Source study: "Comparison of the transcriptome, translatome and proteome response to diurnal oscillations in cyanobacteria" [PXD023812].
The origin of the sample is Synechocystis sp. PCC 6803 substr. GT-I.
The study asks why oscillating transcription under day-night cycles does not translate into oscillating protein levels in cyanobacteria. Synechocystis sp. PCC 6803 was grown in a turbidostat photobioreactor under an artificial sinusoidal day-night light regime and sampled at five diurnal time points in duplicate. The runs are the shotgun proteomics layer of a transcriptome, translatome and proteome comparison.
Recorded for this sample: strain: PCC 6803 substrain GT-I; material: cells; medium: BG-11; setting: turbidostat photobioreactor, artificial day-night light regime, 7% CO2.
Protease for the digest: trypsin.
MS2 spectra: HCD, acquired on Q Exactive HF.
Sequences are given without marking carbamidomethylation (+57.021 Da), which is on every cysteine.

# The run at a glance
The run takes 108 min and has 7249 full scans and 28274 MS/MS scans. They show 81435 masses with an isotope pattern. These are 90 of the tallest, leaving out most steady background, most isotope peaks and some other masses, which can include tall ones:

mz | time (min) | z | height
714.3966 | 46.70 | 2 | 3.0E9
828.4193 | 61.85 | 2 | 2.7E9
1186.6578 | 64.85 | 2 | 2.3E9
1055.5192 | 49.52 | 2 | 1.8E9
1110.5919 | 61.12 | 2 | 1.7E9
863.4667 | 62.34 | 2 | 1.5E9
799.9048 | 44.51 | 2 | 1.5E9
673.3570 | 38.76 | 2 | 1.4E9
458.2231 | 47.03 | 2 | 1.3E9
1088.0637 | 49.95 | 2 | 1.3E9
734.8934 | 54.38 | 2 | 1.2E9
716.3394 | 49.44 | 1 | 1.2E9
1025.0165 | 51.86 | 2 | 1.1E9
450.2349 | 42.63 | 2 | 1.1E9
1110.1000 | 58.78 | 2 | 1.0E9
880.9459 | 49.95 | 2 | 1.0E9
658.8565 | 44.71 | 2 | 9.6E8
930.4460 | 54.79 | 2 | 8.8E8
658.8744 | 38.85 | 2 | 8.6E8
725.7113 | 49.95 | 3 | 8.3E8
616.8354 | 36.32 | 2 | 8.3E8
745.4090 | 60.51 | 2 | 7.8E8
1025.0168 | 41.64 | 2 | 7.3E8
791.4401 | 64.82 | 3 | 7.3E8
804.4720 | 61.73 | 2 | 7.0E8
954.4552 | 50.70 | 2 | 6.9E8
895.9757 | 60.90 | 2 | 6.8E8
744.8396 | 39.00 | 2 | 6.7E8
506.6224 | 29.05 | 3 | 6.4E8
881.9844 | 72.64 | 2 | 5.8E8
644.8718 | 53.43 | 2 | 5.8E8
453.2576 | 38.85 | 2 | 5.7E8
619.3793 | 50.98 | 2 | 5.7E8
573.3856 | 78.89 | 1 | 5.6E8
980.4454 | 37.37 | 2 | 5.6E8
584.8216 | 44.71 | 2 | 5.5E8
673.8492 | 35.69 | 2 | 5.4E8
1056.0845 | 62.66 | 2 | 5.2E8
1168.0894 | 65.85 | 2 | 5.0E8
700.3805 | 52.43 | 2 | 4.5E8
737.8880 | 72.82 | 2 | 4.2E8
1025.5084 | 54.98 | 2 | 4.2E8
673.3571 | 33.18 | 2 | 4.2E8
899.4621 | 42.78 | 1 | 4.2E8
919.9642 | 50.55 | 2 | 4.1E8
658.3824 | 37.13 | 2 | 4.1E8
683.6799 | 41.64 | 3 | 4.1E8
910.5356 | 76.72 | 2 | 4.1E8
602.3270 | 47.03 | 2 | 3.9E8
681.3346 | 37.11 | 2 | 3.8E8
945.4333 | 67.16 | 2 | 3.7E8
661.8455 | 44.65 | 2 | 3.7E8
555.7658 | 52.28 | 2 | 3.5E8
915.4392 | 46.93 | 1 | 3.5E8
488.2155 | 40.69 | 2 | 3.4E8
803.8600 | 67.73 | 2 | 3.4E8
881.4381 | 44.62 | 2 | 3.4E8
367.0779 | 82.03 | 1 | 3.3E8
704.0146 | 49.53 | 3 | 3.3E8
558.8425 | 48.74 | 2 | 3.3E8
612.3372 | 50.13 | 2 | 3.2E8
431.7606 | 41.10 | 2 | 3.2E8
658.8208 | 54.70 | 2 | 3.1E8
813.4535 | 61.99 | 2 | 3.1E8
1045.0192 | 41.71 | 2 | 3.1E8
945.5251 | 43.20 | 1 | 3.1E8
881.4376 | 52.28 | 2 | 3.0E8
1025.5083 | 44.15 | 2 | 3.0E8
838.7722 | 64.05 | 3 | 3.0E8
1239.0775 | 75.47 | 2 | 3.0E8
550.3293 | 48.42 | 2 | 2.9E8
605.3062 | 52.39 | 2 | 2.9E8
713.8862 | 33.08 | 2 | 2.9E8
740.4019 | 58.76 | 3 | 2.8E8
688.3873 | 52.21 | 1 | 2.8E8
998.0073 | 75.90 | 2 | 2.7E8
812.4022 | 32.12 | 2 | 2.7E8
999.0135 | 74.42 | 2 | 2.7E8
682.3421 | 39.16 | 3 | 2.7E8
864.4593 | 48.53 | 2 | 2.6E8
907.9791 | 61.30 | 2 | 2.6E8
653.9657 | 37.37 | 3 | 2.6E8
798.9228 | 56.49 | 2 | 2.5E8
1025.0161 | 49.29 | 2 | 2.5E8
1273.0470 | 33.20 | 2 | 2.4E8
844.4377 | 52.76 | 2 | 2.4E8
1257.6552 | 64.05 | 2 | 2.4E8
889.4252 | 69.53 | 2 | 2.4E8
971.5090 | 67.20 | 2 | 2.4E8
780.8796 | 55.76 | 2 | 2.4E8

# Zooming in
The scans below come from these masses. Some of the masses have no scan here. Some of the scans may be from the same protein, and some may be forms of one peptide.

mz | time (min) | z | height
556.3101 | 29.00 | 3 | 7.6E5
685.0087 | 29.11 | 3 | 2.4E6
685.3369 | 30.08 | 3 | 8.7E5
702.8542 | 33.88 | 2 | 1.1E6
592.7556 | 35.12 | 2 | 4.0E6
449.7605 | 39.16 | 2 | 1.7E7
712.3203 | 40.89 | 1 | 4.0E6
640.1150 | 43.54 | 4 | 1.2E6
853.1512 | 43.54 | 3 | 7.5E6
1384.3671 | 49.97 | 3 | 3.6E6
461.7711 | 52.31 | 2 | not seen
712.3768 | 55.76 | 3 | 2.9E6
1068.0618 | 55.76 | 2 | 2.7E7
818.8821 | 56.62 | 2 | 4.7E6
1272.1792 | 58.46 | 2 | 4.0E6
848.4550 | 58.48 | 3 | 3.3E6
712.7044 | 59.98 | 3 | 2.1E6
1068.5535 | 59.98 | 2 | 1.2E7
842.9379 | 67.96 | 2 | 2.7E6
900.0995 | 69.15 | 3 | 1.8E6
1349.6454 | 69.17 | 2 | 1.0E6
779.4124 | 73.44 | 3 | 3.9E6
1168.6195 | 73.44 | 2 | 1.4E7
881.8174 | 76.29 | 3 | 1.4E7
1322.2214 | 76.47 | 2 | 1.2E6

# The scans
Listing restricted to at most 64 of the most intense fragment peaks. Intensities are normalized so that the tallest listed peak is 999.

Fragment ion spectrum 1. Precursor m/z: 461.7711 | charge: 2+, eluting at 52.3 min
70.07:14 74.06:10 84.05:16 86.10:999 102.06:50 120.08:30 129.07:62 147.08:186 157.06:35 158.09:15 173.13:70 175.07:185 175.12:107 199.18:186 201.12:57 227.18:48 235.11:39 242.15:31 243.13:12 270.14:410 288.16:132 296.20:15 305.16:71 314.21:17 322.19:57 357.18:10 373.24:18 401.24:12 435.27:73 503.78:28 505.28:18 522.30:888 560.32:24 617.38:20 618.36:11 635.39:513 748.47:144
Leading candidate: SSLISLFR, 99%
From: Uncharacterized protein slr1353 (slr1353, P42350)
Marked peaks:
70.07 14 ?
74.06 10 ?
84.05 16 ?
86.10 999 L/I immonium
102.06 50 ?
120.08 30 F immonium
129.07 62 ?
147.08 186 a(2)
157.06 35 b(2)-H2O
158.09 15 y(1)-NH3
173.13 70 int(SL-CO)
175.07 185 b(2)
175.12 107 y(1)
199.18 186 int(LI-CO)
201.12 57 int(SL)
227.18 48 int(LI)
235.11 39 ?
242.15 31 ?
243.13 12 ?
270.14 410 b(3)-H2O
288.16 132 b(3)
296.20 15 int(SLI-H2O)
305.16 71 y(2)-NH3
314.21 17 int(SLI)
322.19 57 y(2)
357.18 10 ?
373.24 18 a(4)
401.24 12 b(4)
435.27 73 y(3)
503.78 28 ?
505.28 18 y(4)-NH3
522.30 888 y(4)
560.32 24 ?
617.38 20 y(5)-H2O
618.36 11 y(5)-NH3
635.39 513 y(5)
748.47 144 y(6)

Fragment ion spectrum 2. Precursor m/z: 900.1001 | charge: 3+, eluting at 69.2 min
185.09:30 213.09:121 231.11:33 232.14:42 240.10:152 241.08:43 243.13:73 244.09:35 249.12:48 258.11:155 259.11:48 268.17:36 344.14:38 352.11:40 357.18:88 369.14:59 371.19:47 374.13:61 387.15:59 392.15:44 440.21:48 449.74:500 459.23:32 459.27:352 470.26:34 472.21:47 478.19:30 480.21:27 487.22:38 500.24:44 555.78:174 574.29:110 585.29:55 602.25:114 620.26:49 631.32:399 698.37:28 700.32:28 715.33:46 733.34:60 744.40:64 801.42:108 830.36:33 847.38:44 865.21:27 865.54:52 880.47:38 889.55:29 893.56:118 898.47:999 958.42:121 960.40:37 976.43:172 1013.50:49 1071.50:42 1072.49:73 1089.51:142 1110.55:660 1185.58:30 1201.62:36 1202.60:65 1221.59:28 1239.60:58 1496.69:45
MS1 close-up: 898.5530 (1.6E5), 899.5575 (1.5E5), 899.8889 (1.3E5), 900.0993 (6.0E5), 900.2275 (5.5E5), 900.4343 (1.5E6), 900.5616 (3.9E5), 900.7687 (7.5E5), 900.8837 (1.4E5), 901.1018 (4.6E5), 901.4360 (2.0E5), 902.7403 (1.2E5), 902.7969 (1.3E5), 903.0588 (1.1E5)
Leading candidate: EFDLDLNEIIEQEPDPGLGN(deam)GGLGR, 99%
From: Alpha-1,4 glucan phosphorylase (glgP, P73546)
Marked peaks:
185.09 30 int(PD-CO)
213.09 121 int(PD)
231.11 33 ?
232.14 42 y(2)
240.10 152 int(EQ-H2O)
241.08 43 ?
243.13 73 int(EI)
244.09 35 int(NE)
249.12 48 a(2)
258.11 155 int(EQ)
259.11 48 b(2)-H2O
268.17 36 int(PGL)
344.14 38 int(DLD)
352.11 40 ?
357.18 88 int(LNE)
369.14 59 int(EQE-H2O)
371.19 47 int(IEQ)
374.13 61 b(3)-H2O
387.15 59 int(EQE)
392.15 44 b(3)
440.21 48 int(PGLGN(deam))
449.74 500 y(10)++
459.23 32 ?
459.27 352 y(5)
470.26 34 int(LNEI)
472.21 47 int(DLNE)
478.19 30 ?
480.21 27 ?
487.22 38 b(4)-H2O
500.24 44 int(IEQE)
555.78 174 y(12)++
574.29 110 y(6)
585.29 55 ?
602.25 114 b(5)-H2O
620.26 49 b(5)
631.32 399 y(7)
698.37 28 ?
700.32 28 ?
715.33 46 b(6)-H2O
733.34 60 b(6)
744.40 64 y(8)
801.42 108 y(9)
830.36 33 b(7)-NH3
847.38 44 b(7)
865.21 27 ?
865.54 52 ?
880.47 38 ?
889.55 29 ?
893.56 118 ?
898.47 999 y(10)
958.42 121 b(8)-H2O
960.40 37 ?
976.43 172 b(8)
1013.50 49 y(11)
1071.50 42 b(9)-H2O
1072.49 73 b(9)-NH3
1089.51 142 b(9)
1110.55 660 y(12)
1185.58 30 b(10)-NH3
1201.62 36 ?
1202.60 65 b(10)
1221.59 28 y(13)-H2O
1239.60 58 y(13)
1496.69 45 y(15)

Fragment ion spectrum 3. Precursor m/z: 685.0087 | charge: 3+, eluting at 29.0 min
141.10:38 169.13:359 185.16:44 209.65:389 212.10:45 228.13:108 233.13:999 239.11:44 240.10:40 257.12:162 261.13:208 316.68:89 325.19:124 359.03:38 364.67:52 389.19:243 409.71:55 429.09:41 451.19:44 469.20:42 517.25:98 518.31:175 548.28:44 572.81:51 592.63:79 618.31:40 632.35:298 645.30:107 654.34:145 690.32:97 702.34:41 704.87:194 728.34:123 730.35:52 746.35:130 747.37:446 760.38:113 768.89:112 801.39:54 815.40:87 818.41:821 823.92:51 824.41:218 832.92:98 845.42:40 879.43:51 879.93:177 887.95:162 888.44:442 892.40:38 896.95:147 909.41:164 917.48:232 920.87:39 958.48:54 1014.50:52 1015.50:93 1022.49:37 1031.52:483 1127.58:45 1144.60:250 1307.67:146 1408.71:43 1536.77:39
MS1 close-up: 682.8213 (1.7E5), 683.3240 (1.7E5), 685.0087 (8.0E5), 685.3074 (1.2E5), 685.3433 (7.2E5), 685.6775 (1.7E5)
Leading candidate: M(ox)IQQQTYLNVADNSGARK, 99%
From: Large ribosomal subunit protein uL14 (rplN, P73310)
Marked peaks:
141.10 38 ?
169.13 359 ?
185.16 44 ?
209.65 389 ?
212.10 45 ?
228.13 108 int(LN)
233.13 999 a(2)
239.11 44 ?
240.10 40 ?
257.12 162 int(QQ)
261.13 208 b(2)
316.68 89 y(6)++
325.19 124 b(3)-CH4SO
359.03 38 ?
364.67 52 ?
389.19 243 b(3)
409.71 55 y(8)++
429.09 41 ?
451.19 44 ?
469.20 42 ?
517.25 98 b(4)
518.31 175 y(5)
548.28 44 ?
572.81 51 y(11)++
592.63 79 ?
618.31 40 ?
632.35 298 y(6)
645.30 107 b(5)
654.34 145 y(12)++
690.32 97 ?
702.34 41 ?
704.87 194 y(13)++
728.34 123 b(6)-H2O
730.35 52 y(7)-NH3
746.35 130 b(6)
747.37 446 y(7)
760.38 113 y(14)-NH3++
768.89 112 y(14)++
801.39 54 y(8)-NH3
815.40 87 ?
818.41 821 y(8)
823.92 51 y(15)-H2O++
824.41 218 y(15)-NH3++
832.92 98 y(15)++
845.42 40 b(7)-CH4SO
879.43 51 ?
879.93 177 ?
887.95 162 y(16)-H2O++
888.44 442 y(16)-NH3++
892.40 38 b(7)-NH3
896.95 147 y(16)++
909.41 164 b(7)
917.48 232 y(9)
920.87 39 ?
958.48 54 ?
1014.50 52 y(10)-NH3
1015.50 93 ?
1022.49 37 b(8)
1031.52 483 y(10)
1127.58 45 y(11)-NH3
1144.60 250 y(11)
1307.67 146 y(12)
1408.71 43 y(13)
1536.77 39 y(14)

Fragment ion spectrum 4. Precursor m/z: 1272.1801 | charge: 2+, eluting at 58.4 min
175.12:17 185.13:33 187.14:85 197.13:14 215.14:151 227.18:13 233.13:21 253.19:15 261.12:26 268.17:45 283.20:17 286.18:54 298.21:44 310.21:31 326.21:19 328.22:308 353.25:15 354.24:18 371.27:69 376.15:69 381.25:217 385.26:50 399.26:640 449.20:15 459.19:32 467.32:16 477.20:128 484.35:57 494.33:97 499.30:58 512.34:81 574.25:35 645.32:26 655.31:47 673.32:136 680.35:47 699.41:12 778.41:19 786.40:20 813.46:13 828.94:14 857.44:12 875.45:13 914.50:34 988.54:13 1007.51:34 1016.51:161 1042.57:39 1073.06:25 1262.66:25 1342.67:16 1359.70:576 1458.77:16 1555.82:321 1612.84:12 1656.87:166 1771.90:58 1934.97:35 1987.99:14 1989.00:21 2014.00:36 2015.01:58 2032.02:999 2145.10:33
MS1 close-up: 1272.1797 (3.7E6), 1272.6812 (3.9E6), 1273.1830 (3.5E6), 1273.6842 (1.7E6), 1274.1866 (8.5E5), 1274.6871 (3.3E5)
Leading candidate: TILAIPYDTPVPGYQTNTVNPLR, 99%
From: Alpha-1,4 glucan phosphorylase (glgP, P73546)
Marked peaks:
175.12 17 y(1)
185.13 33 int(LA)
187.14 85 a(2)
197.13 14 b(2)-H2O
215.14 151 b(2)
227.18 13 int(IL)
233.13 21 int(PY-CO)
253.19 15 ?
261.12 26 int(PY)
268.17 45 ?
283.20 17 ?
286.18 54 ?
298.21 44 int(ILA)
310.21 31 b(3)-H2O
326.21 19 ?
328.22 308 b(3)
353.25 15 ?
354.24 18 ?
371.27 69 a(4)
376.15 69 int(PYD)
381.25 217 b(4)-H2O
385.26 50 y(3)
399.26 640 b(4)
449.20 15 ?
459.19 32 ?
467.32 16 ?
477.20 128 int(PYDT)
484.35 57 a(5)
494.33 97 b(5)-H2O
499.30 58 y(4)
512.34 81 b(5)
574.25 35 int(PYDTP)
645.32 26 ?
655.31 47 ?
673.32 136 int(PYDTPV)
680.35 47 y(12)++
699.41 12 y(6)
778.41 19 y(14)++
786.40 20 ?
813.46 13 y(7)
828.94 14 y(15)++
857.44 12 ?
875.45 13 ?
914.50 34 y(8)
988.54 13 b(9)
1007.51 34 y(18)-H2O++
1016.51 161 y(18)++
1042.57 39 y(9)
1073.06 25 y(19)++
1262.66 25 y(11)
1342.67 16 y(12)-NH3
1359.70 576 y(12)
1458.77 16 y(13)
1555.82 321 y(14)
1612.84 12 b(15)-NH3
1656.87 166 y(15)
1771.90 58 y(16)
1934.97 35 y(17)
1987.99 14 ?
1989.00 21 ?
2014.00 36 y(18)-H2O
2015.01 58 y(18)-NH3
2032.02 999 y(18)
2145.10 33 y(19)

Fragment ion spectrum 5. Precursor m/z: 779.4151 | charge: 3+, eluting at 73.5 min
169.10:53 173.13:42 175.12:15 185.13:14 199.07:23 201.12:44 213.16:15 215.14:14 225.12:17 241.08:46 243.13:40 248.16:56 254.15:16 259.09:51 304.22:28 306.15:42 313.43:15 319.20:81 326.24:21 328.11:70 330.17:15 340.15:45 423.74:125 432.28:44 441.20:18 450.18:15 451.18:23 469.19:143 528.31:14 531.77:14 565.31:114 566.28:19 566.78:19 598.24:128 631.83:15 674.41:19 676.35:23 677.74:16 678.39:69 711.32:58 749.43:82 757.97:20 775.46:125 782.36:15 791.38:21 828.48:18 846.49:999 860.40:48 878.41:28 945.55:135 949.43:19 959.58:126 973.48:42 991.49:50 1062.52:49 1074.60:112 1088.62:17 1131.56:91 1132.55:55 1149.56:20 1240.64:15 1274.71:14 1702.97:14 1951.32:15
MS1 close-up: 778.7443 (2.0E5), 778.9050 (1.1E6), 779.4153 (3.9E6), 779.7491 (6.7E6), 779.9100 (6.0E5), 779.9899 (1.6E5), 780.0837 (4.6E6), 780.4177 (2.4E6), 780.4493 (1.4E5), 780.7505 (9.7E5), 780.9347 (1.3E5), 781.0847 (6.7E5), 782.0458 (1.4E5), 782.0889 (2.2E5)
Leading candidate: LAACFLDSLASLEVPAIGYGIR, 99%
From: Alpha-1,4 glucan phosphorylase (glgP, P73546)
Marked peaks:
169.10 53 int(PA)
173.13 42 int(SL-CO)
175.12 15 y(1)
185.13 14 b(2)
199.07 23 ?
201.12 44 int(SL)
213.16 15 ?
215.14 14 int(LE-CO)
225.12 17 int(LE-H2O)
241.08 46 ?
243.13 40 int(LE)
248.16 56 ?
254.15 16 ?
259.09 51 ?
304.22 28 ?
306.15 42 ?
313.43 15 ?
319.20 81 ?
326.24 21 ?
328.11 70 ?
330.17 15 int(SLE)
340.15 45 ?
423.74 125 y(8)++
432.28 44 ?
441.20 18 ?
450.18 15 int(AACF)
451.18 23 ?
469.19 143 ?
528.31 14 ?
531.77 14 ?
565.31 114 y(5)
566.28 19 ?
566.78 19 ?
598.24 128 ?
631.83 15 ?
674.41 19 ?
676.35 23 b(6)
677.74 16 ?
678.39 69 y(6)
711.32 58 ?
749.43 82 y(7)
757.97 20 ?
775.46 125 ?
782.36 15 ?
791.38 21 b(7)
828.48 18 ?
846.49 999 y(8)
860.40 48 b(8)-H2O
878.41 28 b(8)
945.55 135 y(9)
949.43 19 ?
959.58 126 ?
973.48 42 b(9)-H2O
991.49 50 b(9)
1062.52 49 b(10)
1074.60 112 y(10)
1088.62 17 ?
1131.56 91 b(11)-H2O
1132.55 55 ?
1149.56 20 b(11)
1240.64 15 ?
1274.71 14 y(12)
1702.97 14 ?
1951.32 15 ?

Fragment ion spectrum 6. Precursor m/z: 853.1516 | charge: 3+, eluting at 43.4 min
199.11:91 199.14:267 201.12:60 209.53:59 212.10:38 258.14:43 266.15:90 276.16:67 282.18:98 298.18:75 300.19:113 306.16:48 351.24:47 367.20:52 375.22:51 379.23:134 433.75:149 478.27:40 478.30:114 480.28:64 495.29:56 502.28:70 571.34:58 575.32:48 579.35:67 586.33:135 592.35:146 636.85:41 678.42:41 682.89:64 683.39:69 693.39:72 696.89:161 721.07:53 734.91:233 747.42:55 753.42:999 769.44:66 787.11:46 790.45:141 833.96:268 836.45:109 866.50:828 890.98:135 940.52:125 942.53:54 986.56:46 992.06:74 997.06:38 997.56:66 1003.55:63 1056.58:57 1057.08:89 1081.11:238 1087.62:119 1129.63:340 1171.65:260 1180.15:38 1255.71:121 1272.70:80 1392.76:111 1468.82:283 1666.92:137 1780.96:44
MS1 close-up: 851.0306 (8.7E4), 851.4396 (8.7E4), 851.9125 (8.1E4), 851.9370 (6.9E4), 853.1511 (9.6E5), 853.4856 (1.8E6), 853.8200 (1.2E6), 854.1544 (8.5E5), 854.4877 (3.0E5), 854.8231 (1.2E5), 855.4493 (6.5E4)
Leading candidate: VVTPPAIVNPTPVTPAHPPTPVVEK, 99%
From: Uncharacterized protein slr1353 (slr1353, P42350)
Marked peaks:
199.11 91 int(TP)
199.14 267 b(2)
201.12 60 int(VT)
209.53 59 ?
212.10 38 int(NP)
258.14 43 y(2)-H2O
266.15 90 int(PPA)
276.16 67 y(2)
282.18 98 b(3)-H2O
298.18 75 int(VTP)
300.19 113 b(3)
306.16 48 int(PAH)
351.24 47 ?
367.20 52 int(TPPA)
375.22 51 y(3)
379.23 134 b(4)-H2O
433.75 149 y(8)++
478.27 40 ?
478.30 114 int(PPAIV)
480.28 64 ?
495.29 56 int(PAIVN)
502.28 70 y(9)++
571.34 58 y(5)
575.32 48 ?
579.35 67 ?
586.33 135 y(11)++
592.35 146 int(PPAIVN)
636.85 41 y(12)++
678.42 41 b(7)
682.89 64 ?
683.39 69 ?
693.39 72 ?
696.89 161 ?
721.07 53 ?
734.91 233 y(14)++
747.42 55 ?
753.42 999 y(22)+++
769.44 66 y(7)
787.11 46 y(23)+++
790.45 141 ?
833.96 268 y(16)++
836.45 109 ?
866.50 828 y(8)
890.98 135 y(17)++
940.52 125 y(18)++
942.53 54 ?
986.56 46 ?
992.06 74 ?
997.06 38 y(19)++
997.56 66 y(19)++ isotope
1003.55 63 y(9)
1056.58 57 y(10)-H2O
1057.08 89 ?
1081.11 238 y(21)++
1087.62 119 ?
1129.63 340 y(22)++
1171.65 260 y(11)
1180.15 38 y(23)++
1255.71 121 ?
1272.70 80 y(12)
1392.76 111 ?
1468.82 283 y(14)
1666.92 137 y(16)
1780.96 44 y(17)

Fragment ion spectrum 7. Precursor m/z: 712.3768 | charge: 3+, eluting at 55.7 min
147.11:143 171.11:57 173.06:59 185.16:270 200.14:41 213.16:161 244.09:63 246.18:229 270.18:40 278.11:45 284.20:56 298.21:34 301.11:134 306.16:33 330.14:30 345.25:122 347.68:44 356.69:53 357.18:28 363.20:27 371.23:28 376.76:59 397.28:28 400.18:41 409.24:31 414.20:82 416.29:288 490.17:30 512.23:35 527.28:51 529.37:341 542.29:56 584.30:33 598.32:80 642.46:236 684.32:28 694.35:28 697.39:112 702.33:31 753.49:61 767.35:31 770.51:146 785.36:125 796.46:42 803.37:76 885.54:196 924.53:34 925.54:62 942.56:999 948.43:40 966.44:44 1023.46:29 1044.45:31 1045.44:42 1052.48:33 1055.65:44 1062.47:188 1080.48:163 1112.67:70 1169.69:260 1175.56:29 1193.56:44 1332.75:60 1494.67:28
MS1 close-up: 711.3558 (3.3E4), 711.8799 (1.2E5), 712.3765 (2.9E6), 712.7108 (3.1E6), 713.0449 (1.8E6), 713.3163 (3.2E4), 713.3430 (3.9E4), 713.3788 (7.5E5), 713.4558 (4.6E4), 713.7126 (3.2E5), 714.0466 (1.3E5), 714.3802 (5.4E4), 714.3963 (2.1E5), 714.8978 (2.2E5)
Leading candidate: VLGTGNCTYGGIGDQIIAVVK, 99%
From: Large ribosomal subunit protein uL14 (rplN, P73310)
Marked peaks:
147.11 143 y(1)
171.11 57 int(LG)
173.06 59 int(GD)
185.16 270 a(2)
200.14 41 ?
213.16 161 b(2)
244.09 63 int(DQ)
246.18 229 y(2)
270.18 40 b(3)
278.11 45 int(YGG)
284.20 56 int(IAV)
298.21 34 int(IIA)
301.11 134 int(GDQ)
306.16 33 ?
330.14 30 int(GTGN)
345.25 122 y(3)
347.68 44 ?
356.69 53 ?
357.18 28 int(DQI)
363.20 27 ?
371.23 28 b(4)
376.76 59 ?
397.28 28 int(IIAV)
400.18 41 ?
409.24 31 ?
414.20 82 int(IGDQ)
416.29 288 y(4)
490.17 30 ?
512.23 35 ?
527.28 51 ?
529.37 341 y(5)
542.29 56 b(6)
584.30 33 ?
598.32 80 ?
642.46 236 y(6)
684.32 28 b(7)-H2O
694.35 28 ?
697.39 112 ?
702.33 31 b(7)
753.49 61 y(7)-NH3
767.35 31 ?
770.51 146 y(7)
785.36 125 b(8)-H2O
796.46 42 ?
803.37 76 b(8)
885.54 196 y(8)
924.53 34 ?
925.54 62 y(9)-NH3
942.56 999 y(9)
948.43 40 b(9)-H2O
966.44 44 b(9)
1023.46 29 b(10)
1044.45 31 ?
1045.44 42 ?
1052.48 33 a(11)
1055.65 44 y(10)
1062.47 188 b(11)-H2O
1080.48 163 b(11)
1112.67 70 y(11)
1169.69 260 y(12)
1175.56 29 b(12)-H2O
1193.56 44 b(12)
1332.75 60 y(13)
1494.67 28 ?

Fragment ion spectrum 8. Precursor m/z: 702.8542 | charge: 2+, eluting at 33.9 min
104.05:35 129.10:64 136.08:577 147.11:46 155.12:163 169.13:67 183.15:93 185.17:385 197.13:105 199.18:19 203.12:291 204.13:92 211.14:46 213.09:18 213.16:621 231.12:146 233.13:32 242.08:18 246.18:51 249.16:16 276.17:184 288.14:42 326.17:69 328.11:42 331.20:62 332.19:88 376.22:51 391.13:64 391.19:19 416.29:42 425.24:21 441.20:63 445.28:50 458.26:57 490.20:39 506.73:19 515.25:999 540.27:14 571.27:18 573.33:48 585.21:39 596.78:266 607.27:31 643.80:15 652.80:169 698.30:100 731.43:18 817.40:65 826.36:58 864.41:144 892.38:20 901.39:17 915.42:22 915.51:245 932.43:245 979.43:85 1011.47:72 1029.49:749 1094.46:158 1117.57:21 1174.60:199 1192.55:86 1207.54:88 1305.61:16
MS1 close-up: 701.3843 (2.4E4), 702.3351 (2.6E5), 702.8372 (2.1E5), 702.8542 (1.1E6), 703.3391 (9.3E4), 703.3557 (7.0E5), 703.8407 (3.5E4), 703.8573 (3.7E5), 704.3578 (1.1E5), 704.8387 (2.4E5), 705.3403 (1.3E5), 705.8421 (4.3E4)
Leading candidate: VMGSDPSTDVAVVK, 99%
From: Putative serine protease HtrA (htrA, P73354)
Marked peaks:
104.05 35 M immonium
129.10 64 y(1)-H2O
136.08 577 ?
147.11 46 y(1)
155.12 163 ?
169.13 67 ?
183.15 93 ?
185.17 385 ?
197.13 105 ?
199.18 19 ?
203.12 291 a(2)
204.13 92 ?
211.14 46 ?
213.09 18 ?
213.16 621 ?
231.12 146 b(2)
233.13 32 ?
242.08 18 ?
246.18 51 y(2)
249.16 16 ?
276.17 184 ?
288.14 42 b(3)
326.17 69 ?
328.11 42 ?
331.20 62 ?
332.19 88 ?
376.22 51 ?
391.13 64 ?
391.19 19 ?
416.29 42 y(4)
425.24 21 ?
441.20 63 ?
445.28 50 ?
458.26 57 y(9)++
490.20 39 b(5)
506.73 19 ?
515.25 999 ?
540.27 14 ?
571.27 18 ?
573.33 48 ?
585.21 39 ?
596.78 266 ?
607.27 31 ?
643.80 15 ?
652.80 169 ?
698.30 100 ?
731.43 18 y(7)
817.40 65 ?
826.36 58 ?
864.41 144 ?
892.38 20 ?
901.39 17 ?
915.42 22 ?
915.51 245 y(9)
932.43 245 ?
979.43 85 ?
1011.47 72 ?
1029.49 749 ?
1094.46 158 ?
1117.57 21 y(11)
1174.60 199 y(12)
1192.55 86 ?
1207.54 88 ?
1305.61 16 ?

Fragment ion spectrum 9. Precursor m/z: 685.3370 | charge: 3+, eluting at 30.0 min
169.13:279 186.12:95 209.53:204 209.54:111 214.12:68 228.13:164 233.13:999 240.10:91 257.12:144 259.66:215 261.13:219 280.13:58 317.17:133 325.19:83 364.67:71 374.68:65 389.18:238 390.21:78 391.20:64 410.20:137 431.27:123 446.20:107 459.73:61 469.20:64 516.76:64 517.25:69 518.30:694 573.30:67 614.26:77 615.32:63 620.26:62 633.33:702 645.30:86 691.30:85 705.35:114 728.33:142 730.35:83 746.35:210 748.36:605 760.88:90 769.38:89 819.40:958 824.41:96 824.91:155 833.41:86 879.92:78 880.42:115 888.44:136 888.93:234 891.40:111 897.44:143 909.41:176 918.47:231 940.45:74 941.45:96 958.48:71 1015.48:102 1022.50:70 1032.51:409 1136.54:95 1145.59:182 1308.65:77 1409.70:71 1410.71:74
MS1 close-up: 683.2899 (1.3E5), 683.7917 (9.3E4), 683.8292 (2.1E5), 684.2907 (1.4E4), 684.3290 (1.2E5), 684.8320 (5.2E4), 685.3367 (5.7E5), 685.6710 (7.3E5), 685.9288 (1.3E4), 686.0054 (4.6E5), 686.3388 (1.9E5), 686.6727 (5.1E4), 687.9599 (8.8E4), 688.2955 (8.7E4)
Compared with scan 3, the neutral mass is about 0.98 Da heavier. The peaks in common include that scan's b(2), b(3), b(4), b(5), b(6), b(7), b(8) and y(5). Shifted by that mass, divided by the ion's charge: scan 3's y(6) to 633.33, y(6)++ to 317.17, y(7) to 748.36, y(8) to 819.40, y(8)++ to 410.20.
Leading candidate: M(ox)IQQQTYLNVADN(deam)SGARK, 99%
From: Large ribosomal subunit protein uL14 (rplN, P73310)
Marked peaks:
169.13 279 ?
186.12 95 int(NV-CO)
209.53 204 ?
209.54 111 ?
214.12 68 int(NV)
228.13 164 int(LN)
233.13 999 a(2)
240.10 91 ?
257.12 144 int(QQ)
259.66 215 y(5)++
261.13 219 b(2)
280.13 58 ?
317.17 133 y(6)++
325.19 83 b(3)-CH4SO
364.67 71 ?
374.68 65 y(7)++
389.18 238 b(3)
390.21 78 ?
391.20 64 int(YLN)
410.20 137 y(8)++
431.27 123 y(4)
446.20 107 ?
459.73 61 y(9)++
469.20 64 ?
516.76 64 y(10)++
517.25 69 b(4)
518.30 694 y(5)
573.30 67 y(11)++
614.26 77 ?
615.32 63 y(6)-H2O
620.26 62 ?
633.33 702 y(6)
645.30 86 b(5)
691.30 85 ?
705.35 114 y(13)++
728.33 142 b(6)-H2O
730.35 83 y(7)-H2O
746.35 210 b(6)
748.36 605 y(7)
760.88 90 y(14)-NH3++
769.38 89 y(14)++
819.40 958 y(8)
824.41 96 y(15)-H2O++
824.91 155 y(15)-NH3++
833.41 86 y(15)++
879.92 78 ?
880.42 115 ?
888.44 136 y(16)-H2O++
888.93 234 y(16)-NH3++
891.40 111 b(7)-H2O
897.44 143 y(16)++
909.41 176 b(7)
918.47 231 y(9)
940.45 74 ?
941.45 96 ?
958.48 71 ?
1015.48 102 y(10)-NH3
1022.50 70 b(8)
1032.51 409 y(10)
1136.54 95 b(9)
1145.59 182 y(11)
1308.65 77 y(12)
1409.70 71 y(13)
1410.71 74 y(13) isotope

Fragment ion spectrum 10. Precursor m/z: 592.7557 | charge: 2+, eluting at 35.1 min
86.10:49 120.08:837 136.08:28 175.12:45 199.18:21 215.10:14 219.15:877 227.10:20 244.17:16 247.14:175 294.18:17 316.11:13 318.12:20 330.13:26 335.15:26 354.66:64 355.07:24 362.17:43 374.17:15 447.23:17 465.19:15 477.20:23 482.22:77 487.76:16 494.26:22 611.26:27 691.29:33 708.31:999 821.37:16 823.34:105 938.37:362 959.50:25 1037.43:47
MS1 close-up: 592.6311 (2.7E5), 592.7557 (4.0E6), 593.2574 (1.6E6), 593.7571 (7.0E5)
Leading candidate: FVDDPEFCR, 99%
From: Alpha-1,4 glucan phosphorylase (glgP, P73546)
Marked peaks:
86.10 49 ?
120.08 837 F immonium
136.08 28 ?
175.12 45 y(1)
199.18 21 ?
215.10 14 int(VD)
219.15 877 a(2)
227.10 20 int(PE)
244.17 16 ?
247.14 175 b(2)
294.18 17 ?
316.11 13 ?
318.12 20 y(2)-NH3
330.13 26 int(VDD)
335.15 26 y(2)
354.66 64 y(5)++
355.07 24 ?
362.17 43 b(3)
374.17 15 int(PEF)
447.23 17 ?
465.19 15 y(3)-NH3
477.20 23 b(4)
482.22 77 y(3)
487.76 16 ?
494.26 22 ?
611.26 27 y(4)
691.29 33 y(5)-NH3
708.31 999 y(5)
821.37 16 ?
823.34 105 y(6)
938.37 362 y(7)
959.50 25 ?
1037.43 47 y(8)

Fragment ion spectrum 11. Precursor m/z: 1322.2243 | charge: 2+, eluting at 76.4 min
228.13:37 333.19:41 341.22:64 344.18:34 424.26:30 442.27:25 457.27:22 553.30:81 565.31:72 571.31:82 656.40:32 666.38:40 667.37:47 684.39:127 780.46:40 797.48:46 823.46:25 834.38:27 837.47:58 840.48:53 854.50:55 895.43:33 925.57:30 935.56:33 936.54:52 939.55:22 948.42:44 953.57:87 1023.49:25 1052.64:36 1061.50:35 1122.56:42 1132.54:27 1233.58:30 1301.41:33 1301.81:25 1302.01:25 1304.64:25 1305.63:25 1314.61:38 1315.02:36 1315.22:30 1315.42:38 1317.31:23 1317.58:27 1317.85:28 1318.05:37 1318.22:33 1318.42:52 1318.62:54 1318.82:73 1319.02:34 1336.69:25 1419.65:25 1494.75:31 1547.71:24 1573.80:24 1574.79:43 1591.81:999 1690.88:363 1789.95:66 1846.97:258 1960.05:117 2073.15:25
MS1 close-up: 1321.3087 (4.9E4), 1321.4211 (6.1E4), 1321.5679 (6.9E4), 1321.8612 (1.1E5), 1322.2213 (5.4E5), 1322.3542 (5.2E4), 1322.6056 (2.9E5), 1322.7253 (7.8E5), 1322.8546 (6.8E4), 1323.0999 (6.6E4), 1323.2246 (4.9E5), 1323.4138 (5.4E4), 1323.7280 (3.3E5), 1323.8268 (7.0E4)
Leading candidate: NLLTEILGVVPGTTIVQSQDNYIR, 99%
From: Sll1620 protein (sll1620, P73730)
Marked peaks:
228.13 37 b(2)
333.19 41 ?
341.22 64 b(3)
344.18 34 int(LTE)
424.26 30 b(4)-H2O
442.27 25 b(4)
457.27 22 int(LLTE)
553.30 81 b(5)-H2O
565.31 72 y(4)
571.31 82 b(5)
656.40 32 a(6)
666.38 40 b(6)-H2O
667.37 47 b(6)-NH3
684.39 127 b(6)
780.46 40 b(7)-NH3
797.48 46 b(7)
823.46 25 ?
834.38 27 ?
837.47 58 b(8)-NH3
840.48 53 ?
854.50 55 b(8)
895.43 33 y(7)
925.57 30 a(9)
935.56 33 b(9)-H2O
936.54 52 b(9)-NH3
939.55 22 ?
948.42 44 ?
953.57 87 b(9)
1023.49 25 y(8)
1052.64 36 b(10)
1061.50 35 ?
1122.56 42 y(9)
1132.54 27 ?
1233.58 30 ?
1301.41 33 ?
1301.81 25 ?
1302.01 25 ?
1304.64 25 ?
1305.63 25 ?
1314.61 38 ?
1315.02 36 ?
1315.22 30 ?
1315.42 38 ?
1317.31 23 ?
1317.58 27 ?
1317.85 28 ?
1318.05 37 ?
1318.22 33 ?
1318.42 52 ?
1318.62 54 ?
1318.82 73 ?
1319.02 34 ?
1336.69 25 y(11)
1419.65 25 ?
1494.75 31 y(13)
1547.71 24 ?
1573.80 24 y(14)-H2O
1574.79 43 y(14)-NH3
1591.81 999 y(14)
1690.88 363 y(15)
1789.95 66 y(16)
1846.97 258 y(17)
1960.05 117 y(18)
2073.15 25 y(19)

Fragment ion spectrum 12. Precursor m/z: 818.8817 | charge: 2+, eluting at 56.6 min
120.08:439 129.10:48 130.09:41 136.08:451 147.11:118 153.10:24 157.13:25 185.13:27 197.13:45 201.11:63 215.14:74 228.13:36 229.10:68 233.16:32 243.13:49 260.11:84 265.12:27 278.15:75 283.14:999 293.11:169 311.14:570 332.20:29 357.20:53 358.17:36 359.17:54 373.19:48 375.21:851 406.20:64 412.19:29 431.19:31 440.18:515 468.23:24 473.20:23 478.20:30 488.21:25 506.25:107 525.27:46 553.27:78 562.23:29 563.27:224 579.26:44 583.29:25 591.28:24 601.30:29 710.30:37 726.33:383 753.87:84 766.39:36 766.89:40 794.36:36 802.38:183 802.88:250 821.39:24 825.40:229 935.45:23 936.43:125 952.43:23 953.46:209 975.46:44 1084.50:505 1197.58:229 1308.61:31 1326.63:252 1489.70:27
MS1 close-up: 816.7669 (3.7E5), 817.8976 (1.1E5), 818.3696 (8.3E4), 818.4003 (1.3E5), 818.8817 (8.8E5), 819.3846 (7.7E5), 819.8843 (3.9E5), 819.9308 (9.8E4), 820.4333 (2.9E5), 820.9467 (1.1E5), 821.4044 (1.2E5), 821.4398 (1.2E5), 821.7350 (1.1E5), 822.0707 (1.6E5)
Leading candidate: FYEIMQVYGMPMK, 99%
From: Cyanate hydratase (cynS, Q55367)
Marked peaks:
120.08 439 F immonium
129.10 48 y(1)-H2O
130.09 41 y(1)-NH3
136.08 451 Y immonium
147.11 118 y(1)
153.10 24 ?
157.13 25 ?
185.13 27 ?
197.13 45 ?
201.11 63 int(MP-CO)
215.14 74 int(EI-CO)
228.13 36 int(QV)
229.10 68 int(MP)
233.16 32 ?
243.13 49 int(EI)
260.11 84 int(MQ)
265.12 27 int(YE-CO)
278.15 75 y(2)
283.14 999 a(2)
293.11 169 int(YE)
311.14 570 b(2)
332.20 29 ?
357.20 53 y(3)-H2O
358.17 36 ?
359.17 54 int(MQV)
373.19 48 int(IMQ)
375.21 851 y(3)
406.20 64 int(YEI)
412.19 29 a(3)
431.19 31 ?
440.18 515 b(3)
468.23 24 ?
473.20 23 ?
478.20 30 ?
488.21 25 ?
506.25 107 y(4)
525.27 46 a(4)
553.27 78 b(4)
562.23 29 ?
563.27 224 y(5)
579.26 44 ?
583.29 25 ?
591.28 24 ?
601.30 29 ?
710.30 37 ?
726.33 383 y(6)
753.87 84 ?
766.39 36 ?
766.89 40 ?
794.36 36 ?
802.38 183 ?
802.88 250 ?
821.39 24 ?
825.40 229 y(7)
935.45 23 ?
936.43 125 y(8)-NH3
952.43 23 ?
953.46 209 y(8)
975.46 44 ?
1084.50 505 y(9)
1197.58 229 y(10)
1308.61 31 y(11)-H2O
1326.63 252 y(11)
1489.70 27 y(12)

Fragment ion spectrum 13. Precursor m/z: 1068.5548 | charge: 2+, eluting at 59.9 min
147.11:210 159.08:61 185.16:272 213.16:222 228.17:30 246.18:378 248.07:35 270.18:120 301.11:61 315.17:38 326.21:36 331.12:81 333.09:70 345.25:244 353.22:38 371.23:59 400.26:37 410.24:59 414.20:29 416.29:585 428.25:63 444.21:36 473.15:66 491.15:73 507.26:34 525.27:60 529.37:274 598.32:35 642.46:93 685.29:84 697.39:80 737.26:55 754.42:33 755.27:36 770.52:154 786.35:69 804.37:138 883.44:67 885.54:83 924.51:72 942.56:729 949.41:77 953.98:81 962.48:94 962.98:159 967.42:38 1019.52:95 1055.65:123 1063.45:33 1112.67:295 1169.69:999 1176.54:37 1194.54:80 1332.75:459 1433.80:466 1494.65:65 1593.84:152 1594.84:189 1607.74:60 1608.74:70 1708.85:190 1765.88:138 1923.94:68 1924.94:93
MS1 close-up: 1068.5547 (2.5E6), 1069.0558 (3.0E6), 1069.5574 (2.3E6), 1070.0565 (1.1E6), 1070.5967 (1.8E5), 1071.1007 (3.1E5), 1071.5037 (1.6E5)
Relative to scan 7, this peptide measures about 0.99 Da heavier. Shared peaks include scan 7's y(6), y(7), y(8), y(9), y(10), y(11), y(12) and y(13). Moved by the same mass: scan 7's b(9) to 967.42, b(12) to 1194.54.
Leading candidate: VLGTGN(deam)CTYGGIGDQIIAVVK, 99%
From: Large ribosomal subunit protein uL14 (rplN, P73310)
Marked peaks:
147.11 210 y(1)
159.08 61 int(GT)
185.16 272 a(2)
213.16 222 b(2)
228.17 30 y(2)-H2O
246.18 378 y(2)
248.07 35 ?
270.18 120 b(3)
301.11 61 int(GDQ)
315.17 38 ?
326.21 36 ?
331.12 81 int(GTGN(deam))
333.09 70 int(GN(deam)C)
345.25 244 y(3)
353.22 38 b(4)-H2O
371.23 59 b(4)
400.26 37 a(5)
410.24 59 b(5)-H2O
414.20 29 int(IGDQ)
416.29 585 y(4)
428.25 63 b(5)
444.21 36 ?
473.15 66 ?
491.15 73 ?
507.26 34 ?
525.27 60 b(6)-H2O
529.37 274 y(5)
598.32 35 ?
642.46 93 y(6)
685.29 84 b(7)-H2O
697.39 80 ?
737.26 55 ?
754.42 33 ?
755.27 36 ?
770.52 154 y(7)
786.35 69 b(8)-H2O
804.37 138 ?
883.44 67 y(17)++
885.54 83 y(8)
924.51 72 ?
942.56 729 y(9)
949.41 77 b(9)-H2O
953.98 81 ?
962.48 94 y(19)++
962.98 159 y(19)++ isotope
967.42 38 b(9)
1019.52 95 ?
1055.65 123 y(10)
1063.45 33 b(11)-H2O
1112.67 295 y(11)
1169.69 999 y(12)
1176.54 37 b(12)-H2O
1194.54 80 b(12)
1332.75 459 y(13)
1433.80 466 y(14)
1494.65 65 b(15)
1593.84 152 y(15)
1594.84 189 y(15) isotope
1607.74 60 b(16)
1608.74 70 b(16) isotope
1708.85 190 y(16)
1765.88 138 y(17)
1923.94 68 y(19)
1924.94 93 y(19) isotope

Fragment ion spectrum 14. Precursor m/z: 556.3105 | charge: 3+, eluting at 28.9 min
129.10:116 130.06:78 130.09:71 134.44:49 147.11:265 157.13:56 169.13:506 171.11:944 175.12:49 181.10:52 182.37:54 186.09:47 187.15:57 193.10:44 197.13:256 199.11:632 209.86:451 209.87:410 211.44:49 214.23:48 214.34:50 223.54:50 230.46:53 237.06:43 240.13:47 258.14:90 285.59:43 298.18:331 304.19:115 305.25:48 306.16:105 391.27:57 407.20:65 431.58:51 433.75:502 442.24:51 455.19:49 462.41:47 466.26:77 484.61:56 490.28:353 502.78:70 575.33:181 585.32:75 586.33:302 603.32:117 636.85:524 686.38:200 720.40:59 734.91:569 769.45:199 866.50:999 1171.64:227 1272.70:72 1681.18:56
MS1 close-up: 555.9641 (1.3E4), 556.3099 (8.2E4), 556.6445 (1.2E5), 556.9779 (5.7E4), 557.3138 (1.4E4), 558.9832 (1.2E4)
Relative to scan 6, this peptide measures about 890.52 Da lighter. Recurring here: scan 6's y(7), y(8), y(8)++, y(11), y(11)++, y(12), y(12)++ and y(14)++. Moved by the same mass, divided by the ion's charge: that scan's y(23)+++ to 490.28 (y(14)+++ here).
Leading candidate: PTPVTPAHPPTPVVEK, 90%
From: Uncharacterized protein slr1353 (slr1353, P42350)
Marked peaks:
129.10 116 y(1)-H2O
130.06 78 ?
130.09 71 y(1)-NH3
134.44 49 ?
147.11 265 y(1)
157.13 56 ?
169.13 506 int(PV-CO)
171.11 944 a(2)
175.12 49 ?
181.10 52 b(2)-H2O
182.37 54 ?
186.09 47 ?
187.15 57 ?
193.10 44 ?
197.13 256 int(PV)
199.11 632 b(2)
209.86 451 ?
209.87 410 ?
211.44 49 ?
214.23 48 ?
214.34 50 ?
223.54 50 ?
230.46 53 ?
237.06 43 ?
240.13 47 ?
258.14 90 y(2)-H2O
285.59 43 ?
298.18 331 int(TPV)
304.19 115 ?
305.25 48 ?
306.16 105 int(PAH)
391.27 57 ?
407.20 65 int(TPAH)
431.58 51 ?
433.75 502 y(8)++
442.24 51 ?
455.19 49 ?
462.41 47 ?
466.26 77 int(PVTPA)
484.61 56 ?
490.28 353 y(14)+++
502.78 70 ?
575.33 181 b(6)-H2O
585.32 75 ?
586.33 302 y(11)++
603.32 117 int(PVTPAH)
636.85 524 y(12)++
686.38 200 y(13)++
720.40 59 ?
734.91 569 y(14)++
769.45 199 y(7)
866.50 999 y(8)
1171.64 227 y(11)
1272.70 72 y(12)
1681.18 56 ?

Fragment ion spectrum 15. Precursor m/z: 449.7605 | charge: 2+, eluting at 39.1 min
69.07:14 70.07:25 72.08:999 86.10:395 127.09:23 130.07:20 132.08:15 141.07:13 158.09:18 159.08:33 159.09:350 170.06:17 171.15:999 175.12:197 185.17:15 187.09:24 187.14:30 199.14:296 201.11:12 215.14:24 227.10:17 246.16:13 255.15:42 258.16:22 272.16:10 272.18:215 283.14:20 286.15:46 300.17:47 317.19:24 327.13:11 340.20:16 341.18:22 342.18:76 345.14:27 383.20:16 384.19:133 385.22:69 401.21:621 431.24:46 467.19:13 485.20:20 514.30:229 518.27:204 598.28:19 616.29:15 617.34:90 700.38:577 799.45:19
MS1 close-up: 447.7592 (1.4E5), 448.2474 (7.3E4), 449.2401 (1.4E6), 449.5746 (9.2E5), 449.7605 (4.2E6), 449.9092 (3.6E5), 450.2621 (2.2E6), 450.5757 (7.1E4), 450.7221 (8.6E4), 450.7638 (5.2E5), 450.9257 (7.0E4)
Leading candidate: VVWIPER, 99%
From: Alpha-1,4 glucan phosphorylase (glgP, P73546)
Marked peaks:
69.07 14 ?
70.07 25 P immonium
72.08 999 V immonium
86.10 395 L/I immonium
127.09 23 ?
130.07 20 ?
132.08 15 ?
141.07 13 ?
158.09 18 y(1)-NH3
159.08 33 ?
159.09 350 W immonium
170.06 17 ?
171.15 999 a(2)
175.12 197 y(1)
185.17 15 ?
187.09 24 ?
187.14 30 ?
199.14 296 b(2)
201.11 12 ?
215.14 24 ?
227.10 17 int(PE)
246.16 13 ?
255.15 42 ?
258.16 22 ?
272.16 10 ?
272.18 215 int(WI-CO)
283.14 20 ?
286.15 46 y(2)-H2O
300.17 47 int(WI)
317.19 24 ?
327.13 11 ?
340.20 16 ?
341.18 22 ?
342.18 76 y(5)-NH3++
345.14 27 ?
383.20 16 y(3)-H2O
384.19 133 y(3)-NH3
385.22 69 b(3)
401.21 621 y(3)
431.24 46 ?
467.19 13 ?
485.20 20 ?
514.30 229 y(4)
518.27 204 ?
598.28 19 ?
616.29 15 ?
617.34 90 ?
700.38 577 y(5)
799.45 19 y(6)

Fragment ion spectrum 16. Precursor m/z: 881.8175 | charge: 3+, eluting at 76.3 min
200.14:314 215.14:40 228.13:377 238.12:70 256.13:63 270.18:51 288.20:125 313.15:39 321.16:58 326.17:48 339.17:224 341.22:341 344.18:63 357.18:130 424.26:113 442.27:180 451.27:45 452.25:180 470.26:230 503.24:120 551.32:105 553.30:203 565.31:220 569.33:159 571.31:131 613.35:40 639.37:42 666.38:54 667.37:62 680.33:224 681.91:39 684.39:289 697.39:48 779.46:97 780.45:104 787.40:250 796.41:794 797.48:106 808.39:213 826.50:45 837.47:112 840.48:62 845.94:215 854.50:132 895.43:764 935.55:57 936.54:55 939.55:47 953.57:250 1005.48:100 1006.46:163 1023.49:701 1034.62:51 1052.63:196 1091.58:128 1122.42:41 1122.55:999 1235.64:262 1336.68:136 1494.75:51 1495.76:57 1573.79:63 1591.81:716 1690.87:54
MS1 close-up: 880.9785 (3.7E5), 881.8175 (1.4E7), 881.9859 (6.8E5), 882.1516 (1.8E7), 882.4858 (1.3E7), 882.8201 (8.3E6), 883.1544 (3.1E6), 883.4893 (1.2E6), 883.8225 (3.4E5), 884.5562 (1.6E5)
The same neutral mass as scan 11, in a different charge state and at about the same time. The peaks in common include scan 11's y(4), y(7), y(8), y(9), y(11), y(13), y(14) and y(15).
Leading candidate: NLLTEILGVVPGTTIVQSQDNYIR, 99%
From: Sll1620 protein (sll1620, P73730)
Marked peaks:
200.14 314 a(2)
215.14 40 int(LT)
228.13 377 b(2)
238.12 70 int(PGT-H2O)
256.13 63 int(PGT)
270.18 51 int(LGV)
288.20 125 y(2)
313.15 39 ?
321.16 58 ?
326.17 48 int(LTE-H2O)
339.17 224 ?
341.22 341 b(3)
344.18 63 int(LTE)
357.18 130 int(PGTT)
424.26 113 b(4)-H2O
442.27 180 b(4)
451.27 45 y(3)
452.25 180 ?
470.26 230 int(PGTTI)
503.24 120 y(8)-H2O++
551.32 105 ?
553.30 203 b(5)-H2O
565.31 220 y(4)
569.33 159 int(PGTTIV)
571.31 131 b(5)
613.35 40 ?
639.37 42 ?
666.38 54 b(6)-H2O
667.37 62 b(6)-NH3
680.33 224 y(5)
681.91 39 ?
684.39 289 b(6)
697.39 48 ?
779.46 97 b(7)-H2O
780.45 104 b(7)-NH3
787.40 250 y(14)-H2O++
796.41 794 y(14)++
797.48 106 b(7)
808.39 213 y(6)
826.50 45 a(8)
837.47 112 b(8)-NH3
840.48 62 ?
845.94 215 y(15)++
854.50 132 b(8)
895.43 764 y(7)
935.55 57 b(9)-H2O
936.54 55 b(9)-NH3
939.55 47 ?
953.57 250 b(9)
1005.48 100 y(8)-H2O
1006.46 163 y(8)-NH3
1023.49 701 y(8)
1034.62 51 b(10)-H2O
1052.63 196 b(10)
1091.58 128 ?
1122.42 41 ?
1122.55 999 y(9)
1235.64 262 y(10)
1336.68 136 y(11)
1494.75 51 y(13)
1495.76 57 y(13) isotope
1573.79 63 y(14)-H2O
1591.81 716 y(14)
1690.87 54 y(15)

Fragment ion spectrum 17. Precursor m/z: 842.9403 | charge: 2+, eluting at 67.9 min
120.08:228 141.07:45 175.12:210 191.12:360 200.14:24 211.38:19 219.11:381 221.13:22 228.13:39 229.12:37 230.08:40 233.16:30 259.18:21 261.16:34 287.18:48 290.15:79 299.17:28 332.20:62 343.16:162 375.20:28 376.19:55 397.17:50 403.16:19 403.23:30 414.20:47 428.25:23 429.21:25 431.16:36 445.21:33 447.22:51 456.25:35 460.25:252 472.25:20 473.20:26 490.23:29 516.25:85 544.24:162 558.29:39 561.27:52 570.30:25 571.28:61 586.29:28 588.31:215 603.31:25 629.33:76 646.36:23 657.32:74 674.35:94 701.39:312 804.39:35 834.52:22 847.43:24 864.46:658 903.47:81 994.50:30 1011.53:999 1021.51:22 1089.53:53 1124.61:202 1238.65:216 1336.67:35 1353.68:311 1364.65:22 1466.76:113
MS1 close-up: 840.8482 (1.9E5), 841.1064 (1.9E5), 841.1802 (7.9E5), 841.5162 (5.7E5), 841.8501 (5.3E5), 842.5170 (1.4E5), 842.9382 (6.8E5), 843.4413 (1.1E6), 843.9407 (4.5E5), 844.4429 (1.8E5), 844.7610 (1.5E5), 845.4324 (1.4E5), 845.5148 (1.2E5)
Leading candidate: AFLDNLFYLQGIDR, 99%
From: Alpha-1,4 glucan phosphorylase (glgP, P73546)
Marked peaks:
120.08 228 F immonium
141.07 45 ?
175.12 210 y(1)
191.12 360 a(2)
200.14 24 int(NL-CO)
211.38 19 ?
219.11 381 b(2)
221.13 22 ?
228.13 39 int(NL)
229.12 37 int(LD)
230.08 40 int(DN)
233.16 30 int(FL-CO)
259.18 21 ?
261.16 34 int(FL)
287.18 48 ?
290.15 79 y(2)
299.17 28 int(LQG)
332.20 62 b(3)
343.16 162 int(LDN)
375.20 28 int(NLF)
376.19 55 int(FLD)
397.17 50 ?
403.16 19 ?
403.23 30 y(3)
414.20 47 int(QGID)
428.25 23 ?
429.21 25 b(4)-H2O
431.16 36 ?
445.21 33 ?
447.22 51 b(4)
456.25 35 int(LDNL)
460.25 252 y(4)
472.25 20 ?
473.20 26 ?
490.23 29 int(FLDN)
516.25 85 ?
544.24 162 b(5)-NH3
558.29 39 ?
561.27 52 b(5)
570.30 25 y(5)-H2O
571.28 61 y(5)-NH3
586.29 28 ?
588.31 215 y(5)
603.31 25 ?
629.33 76 ?
646.36 23 a(6)
657.32 74 b(6)-NH3
674.35 94 b(6)
701.39 312 y(6)
804.39 35 b(7)-NH3
834.52 22 ?
847.43 24 y(7)-NH3
864.46 658 y(7)
903.47 81 ?
994.50 30 y(8)-NH3
1011.53 999 y(8)
1021.51 22 ?
1089.53 53 ?
1124.61 202 y(9)
1238.65 216 y(10)
1336.67 35 y(11)-NH3
1353.68 311 y(11)
1364.65 22 ?
1466.76 113 y(12)

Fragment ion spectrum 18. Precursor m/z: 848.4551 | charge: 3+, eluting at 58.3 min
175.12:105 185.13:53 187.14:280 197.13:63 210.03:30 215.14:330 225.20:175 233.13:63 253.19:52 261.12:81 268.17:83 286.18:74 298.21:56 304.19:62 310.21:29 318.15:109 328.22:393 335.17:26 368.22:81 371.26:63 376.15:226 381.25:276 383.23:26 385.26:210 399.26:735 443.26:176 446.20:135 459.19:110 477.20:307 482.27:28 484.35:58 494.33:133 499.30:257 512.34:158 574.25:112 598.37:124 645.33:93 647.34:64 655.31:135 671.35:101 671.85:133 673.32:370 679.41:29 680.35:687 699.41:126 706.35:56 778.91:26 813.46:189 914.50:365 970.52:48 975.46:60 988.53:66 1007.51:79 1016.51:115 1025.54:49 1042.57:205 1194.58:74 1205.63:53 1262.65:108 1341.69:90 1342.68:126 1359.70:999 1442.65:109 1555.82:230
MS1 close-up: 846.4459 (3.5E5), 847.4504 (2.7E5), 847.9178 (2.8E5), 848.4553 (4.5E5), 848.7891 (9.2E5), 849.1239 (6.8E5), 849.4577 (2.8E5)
The same neutral mass as scan 4, in a different charge state and at about the same time. The peaks in common include scan 4's y(7), y(8), y(9), y(11), y(12), y(12)++, y(14) and y(18)++.
Leading candidate: TILAIPYDTPVPGYQTNTVNPLR, 99%
From: Alpha-1,4 glucan phosphorylase (glgP, P73546)
Marked peaks:
175.12 105 y(1)
185.13 53 int(LA)
187.14 280 a(2)
197.13 63 b(2)-H2O
210.03 30 ?
215.14 330 b(2)
225.20 175 ?
233.13 63 int(PY-CO)
253.19 52 ?
261.12 81 int(PY)
268.17 83 ?
286.18 74 ?
298.21 56 int(ILA)
304.19 62 ?
310.21 29 b(3)-H2O
318.15 109 int(PGY)
328.22 393 b(3)
335.17 26 ?
368.22 81 ?
371.26 63 a(4)
376.15 226 int(PYD)
381.25 276 b(4)-H2O
383.23 26 ?
385.26 210 y(3)
399.26 735 b(4)
443.26 176 ?
446.20 135 int(PGYQ)
459.19 110 ?
477.20 307 int(PYDT)
482.27 28 y(4)-NH3
484.35 58 a(5)
494.33 133 b(5)-H2O
499.30 257 y(4)
512.34 158 b(5)
574.25 112 int(PYDTP)
598.37 124 y(5)
645.33 93 ?
647.34 64 ?
655.31 135 ?
671.35 101 y(12)-H2O++
671.85 133 y(12)-NH3++
673.32 370 int(PYDTPV)
679.41 29 ?
680.35 687 y(12)++
699.41 126 y(6)
706.35 56 ?
778.91 26 ?
813.46 189 y(7)
914.50 365 y(8)
970.52 48 b(9)-H2O
975.46 60 ?
988.53 66 b(9)
1007.51 79 y(18)-H2O++
1016.51 115 y(18)++
1025.54 49 y(9)-NH3
1042.57 205 y(9)
1194.58 74 ?
1205.63 53 y(10)
1262.65 108 y(11)
1341.69 90 y(12)-H2O
1342.68 126 y(12)-NH3
1359.70 999 y(12)
1442.65 109 ?
1555.82 230 y(14)

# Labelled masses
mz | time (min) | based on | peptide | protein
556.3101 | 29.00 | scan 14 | PTPVTPAHPPTPVVEK | slr1353
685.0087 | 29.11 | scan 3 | M(ox)IQQQTYLNVADNSGARK | rplN
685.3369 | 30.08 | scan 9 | M(ox)IQQQTYLNVADN(deam)SGARK | rplN
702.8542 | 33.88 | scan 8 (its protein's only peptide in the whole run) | VMGSDPSTDVAVVK | htrA (rests on one peptide)
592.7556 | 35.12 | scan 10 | FVDDPEFCR | glgP
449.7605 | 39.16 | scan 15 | VVWIPER | glgP
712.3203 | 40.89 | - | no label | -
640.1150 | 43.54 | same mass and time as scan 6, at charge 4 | VVTPPAIVNPTPVTPAHPPTPVVEK | slr1353
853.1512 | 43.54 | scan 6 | VVTPPAIVNPTPVTPAHPPTPVVEK | slr1353
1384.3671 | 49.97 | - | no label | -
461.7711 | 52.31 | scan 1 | SSLISLFR | slr1353
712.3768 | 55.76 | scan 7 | VLGTGNCTYGGIGDQIIAVVK | rplN
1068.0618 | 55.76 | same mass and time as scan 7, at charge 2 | VLGTGNCTYGGIGDQIIAVVK | rplN
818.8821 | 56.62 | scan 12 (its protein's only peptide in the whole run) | FYEIMQVYGMPMK | cynS (rests on one peptide)
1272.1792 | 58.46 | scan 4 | TILAIPYDTPVPGYQTNTVNPLR | glgP
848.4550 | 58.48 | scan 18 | TILAIPYDTPVPGYQTNTVNPLR | glgP
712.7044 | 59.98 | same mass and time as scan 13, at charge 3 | VLGTGN(deam)CTYGGIGDQIIAVVK | rplN
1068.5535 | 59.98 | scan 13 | VLGTGN(deam)CTYGGIGDQIIAVVK | rplN
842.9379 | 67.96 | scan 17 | AFLDNLFYLQGIDR | glgP
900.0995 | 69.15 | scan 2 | EFDLDLNEIIEQEPDPGLGN(deam)GGLGR | glgP
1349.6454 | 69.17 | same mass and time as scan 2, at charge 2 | EFDLDLNEIIEQEPDPGLGN(deam)GGLGR | glgP
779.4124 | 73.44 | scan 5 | LAACFLDSLASLEVPAIGYGIR | glgP
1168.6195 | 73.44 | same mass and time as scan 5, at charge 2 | LAACFLDSLASLEVPAIGYGIR | glgP
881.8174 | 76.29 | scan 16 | NLLTEILGVVPGTTIVQSQDNYIR | Sll1620 protein (P73730)
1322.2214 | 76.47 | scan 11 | NLLTEILGVVPGTTIVQSQDNYIR | Sll1620 protein (P73730)

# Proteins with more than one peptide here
- Scans 1, 6 and 14: 3 peptides of Uncharacterized protein slr1353 (slr1353, P42350). These scans cover residues 4-11 and 114-138 of its 291 residues.
- Scans 2, 4, 5, 10, 15, 17 and 18: 6 peptides of Alpha-1,4 glucan phosphorylase (glgP, P73546). These scans cover residues 44-57, 128-174, 232-261 and 535-543 of its 855 residues.
- Scans 3, 7, 9 and 13: 2 peptides of Large ribosomal subunit protein uL14 (rplN, P73310). These scans cover residues 1-18 and 24-44 of its 122 residues.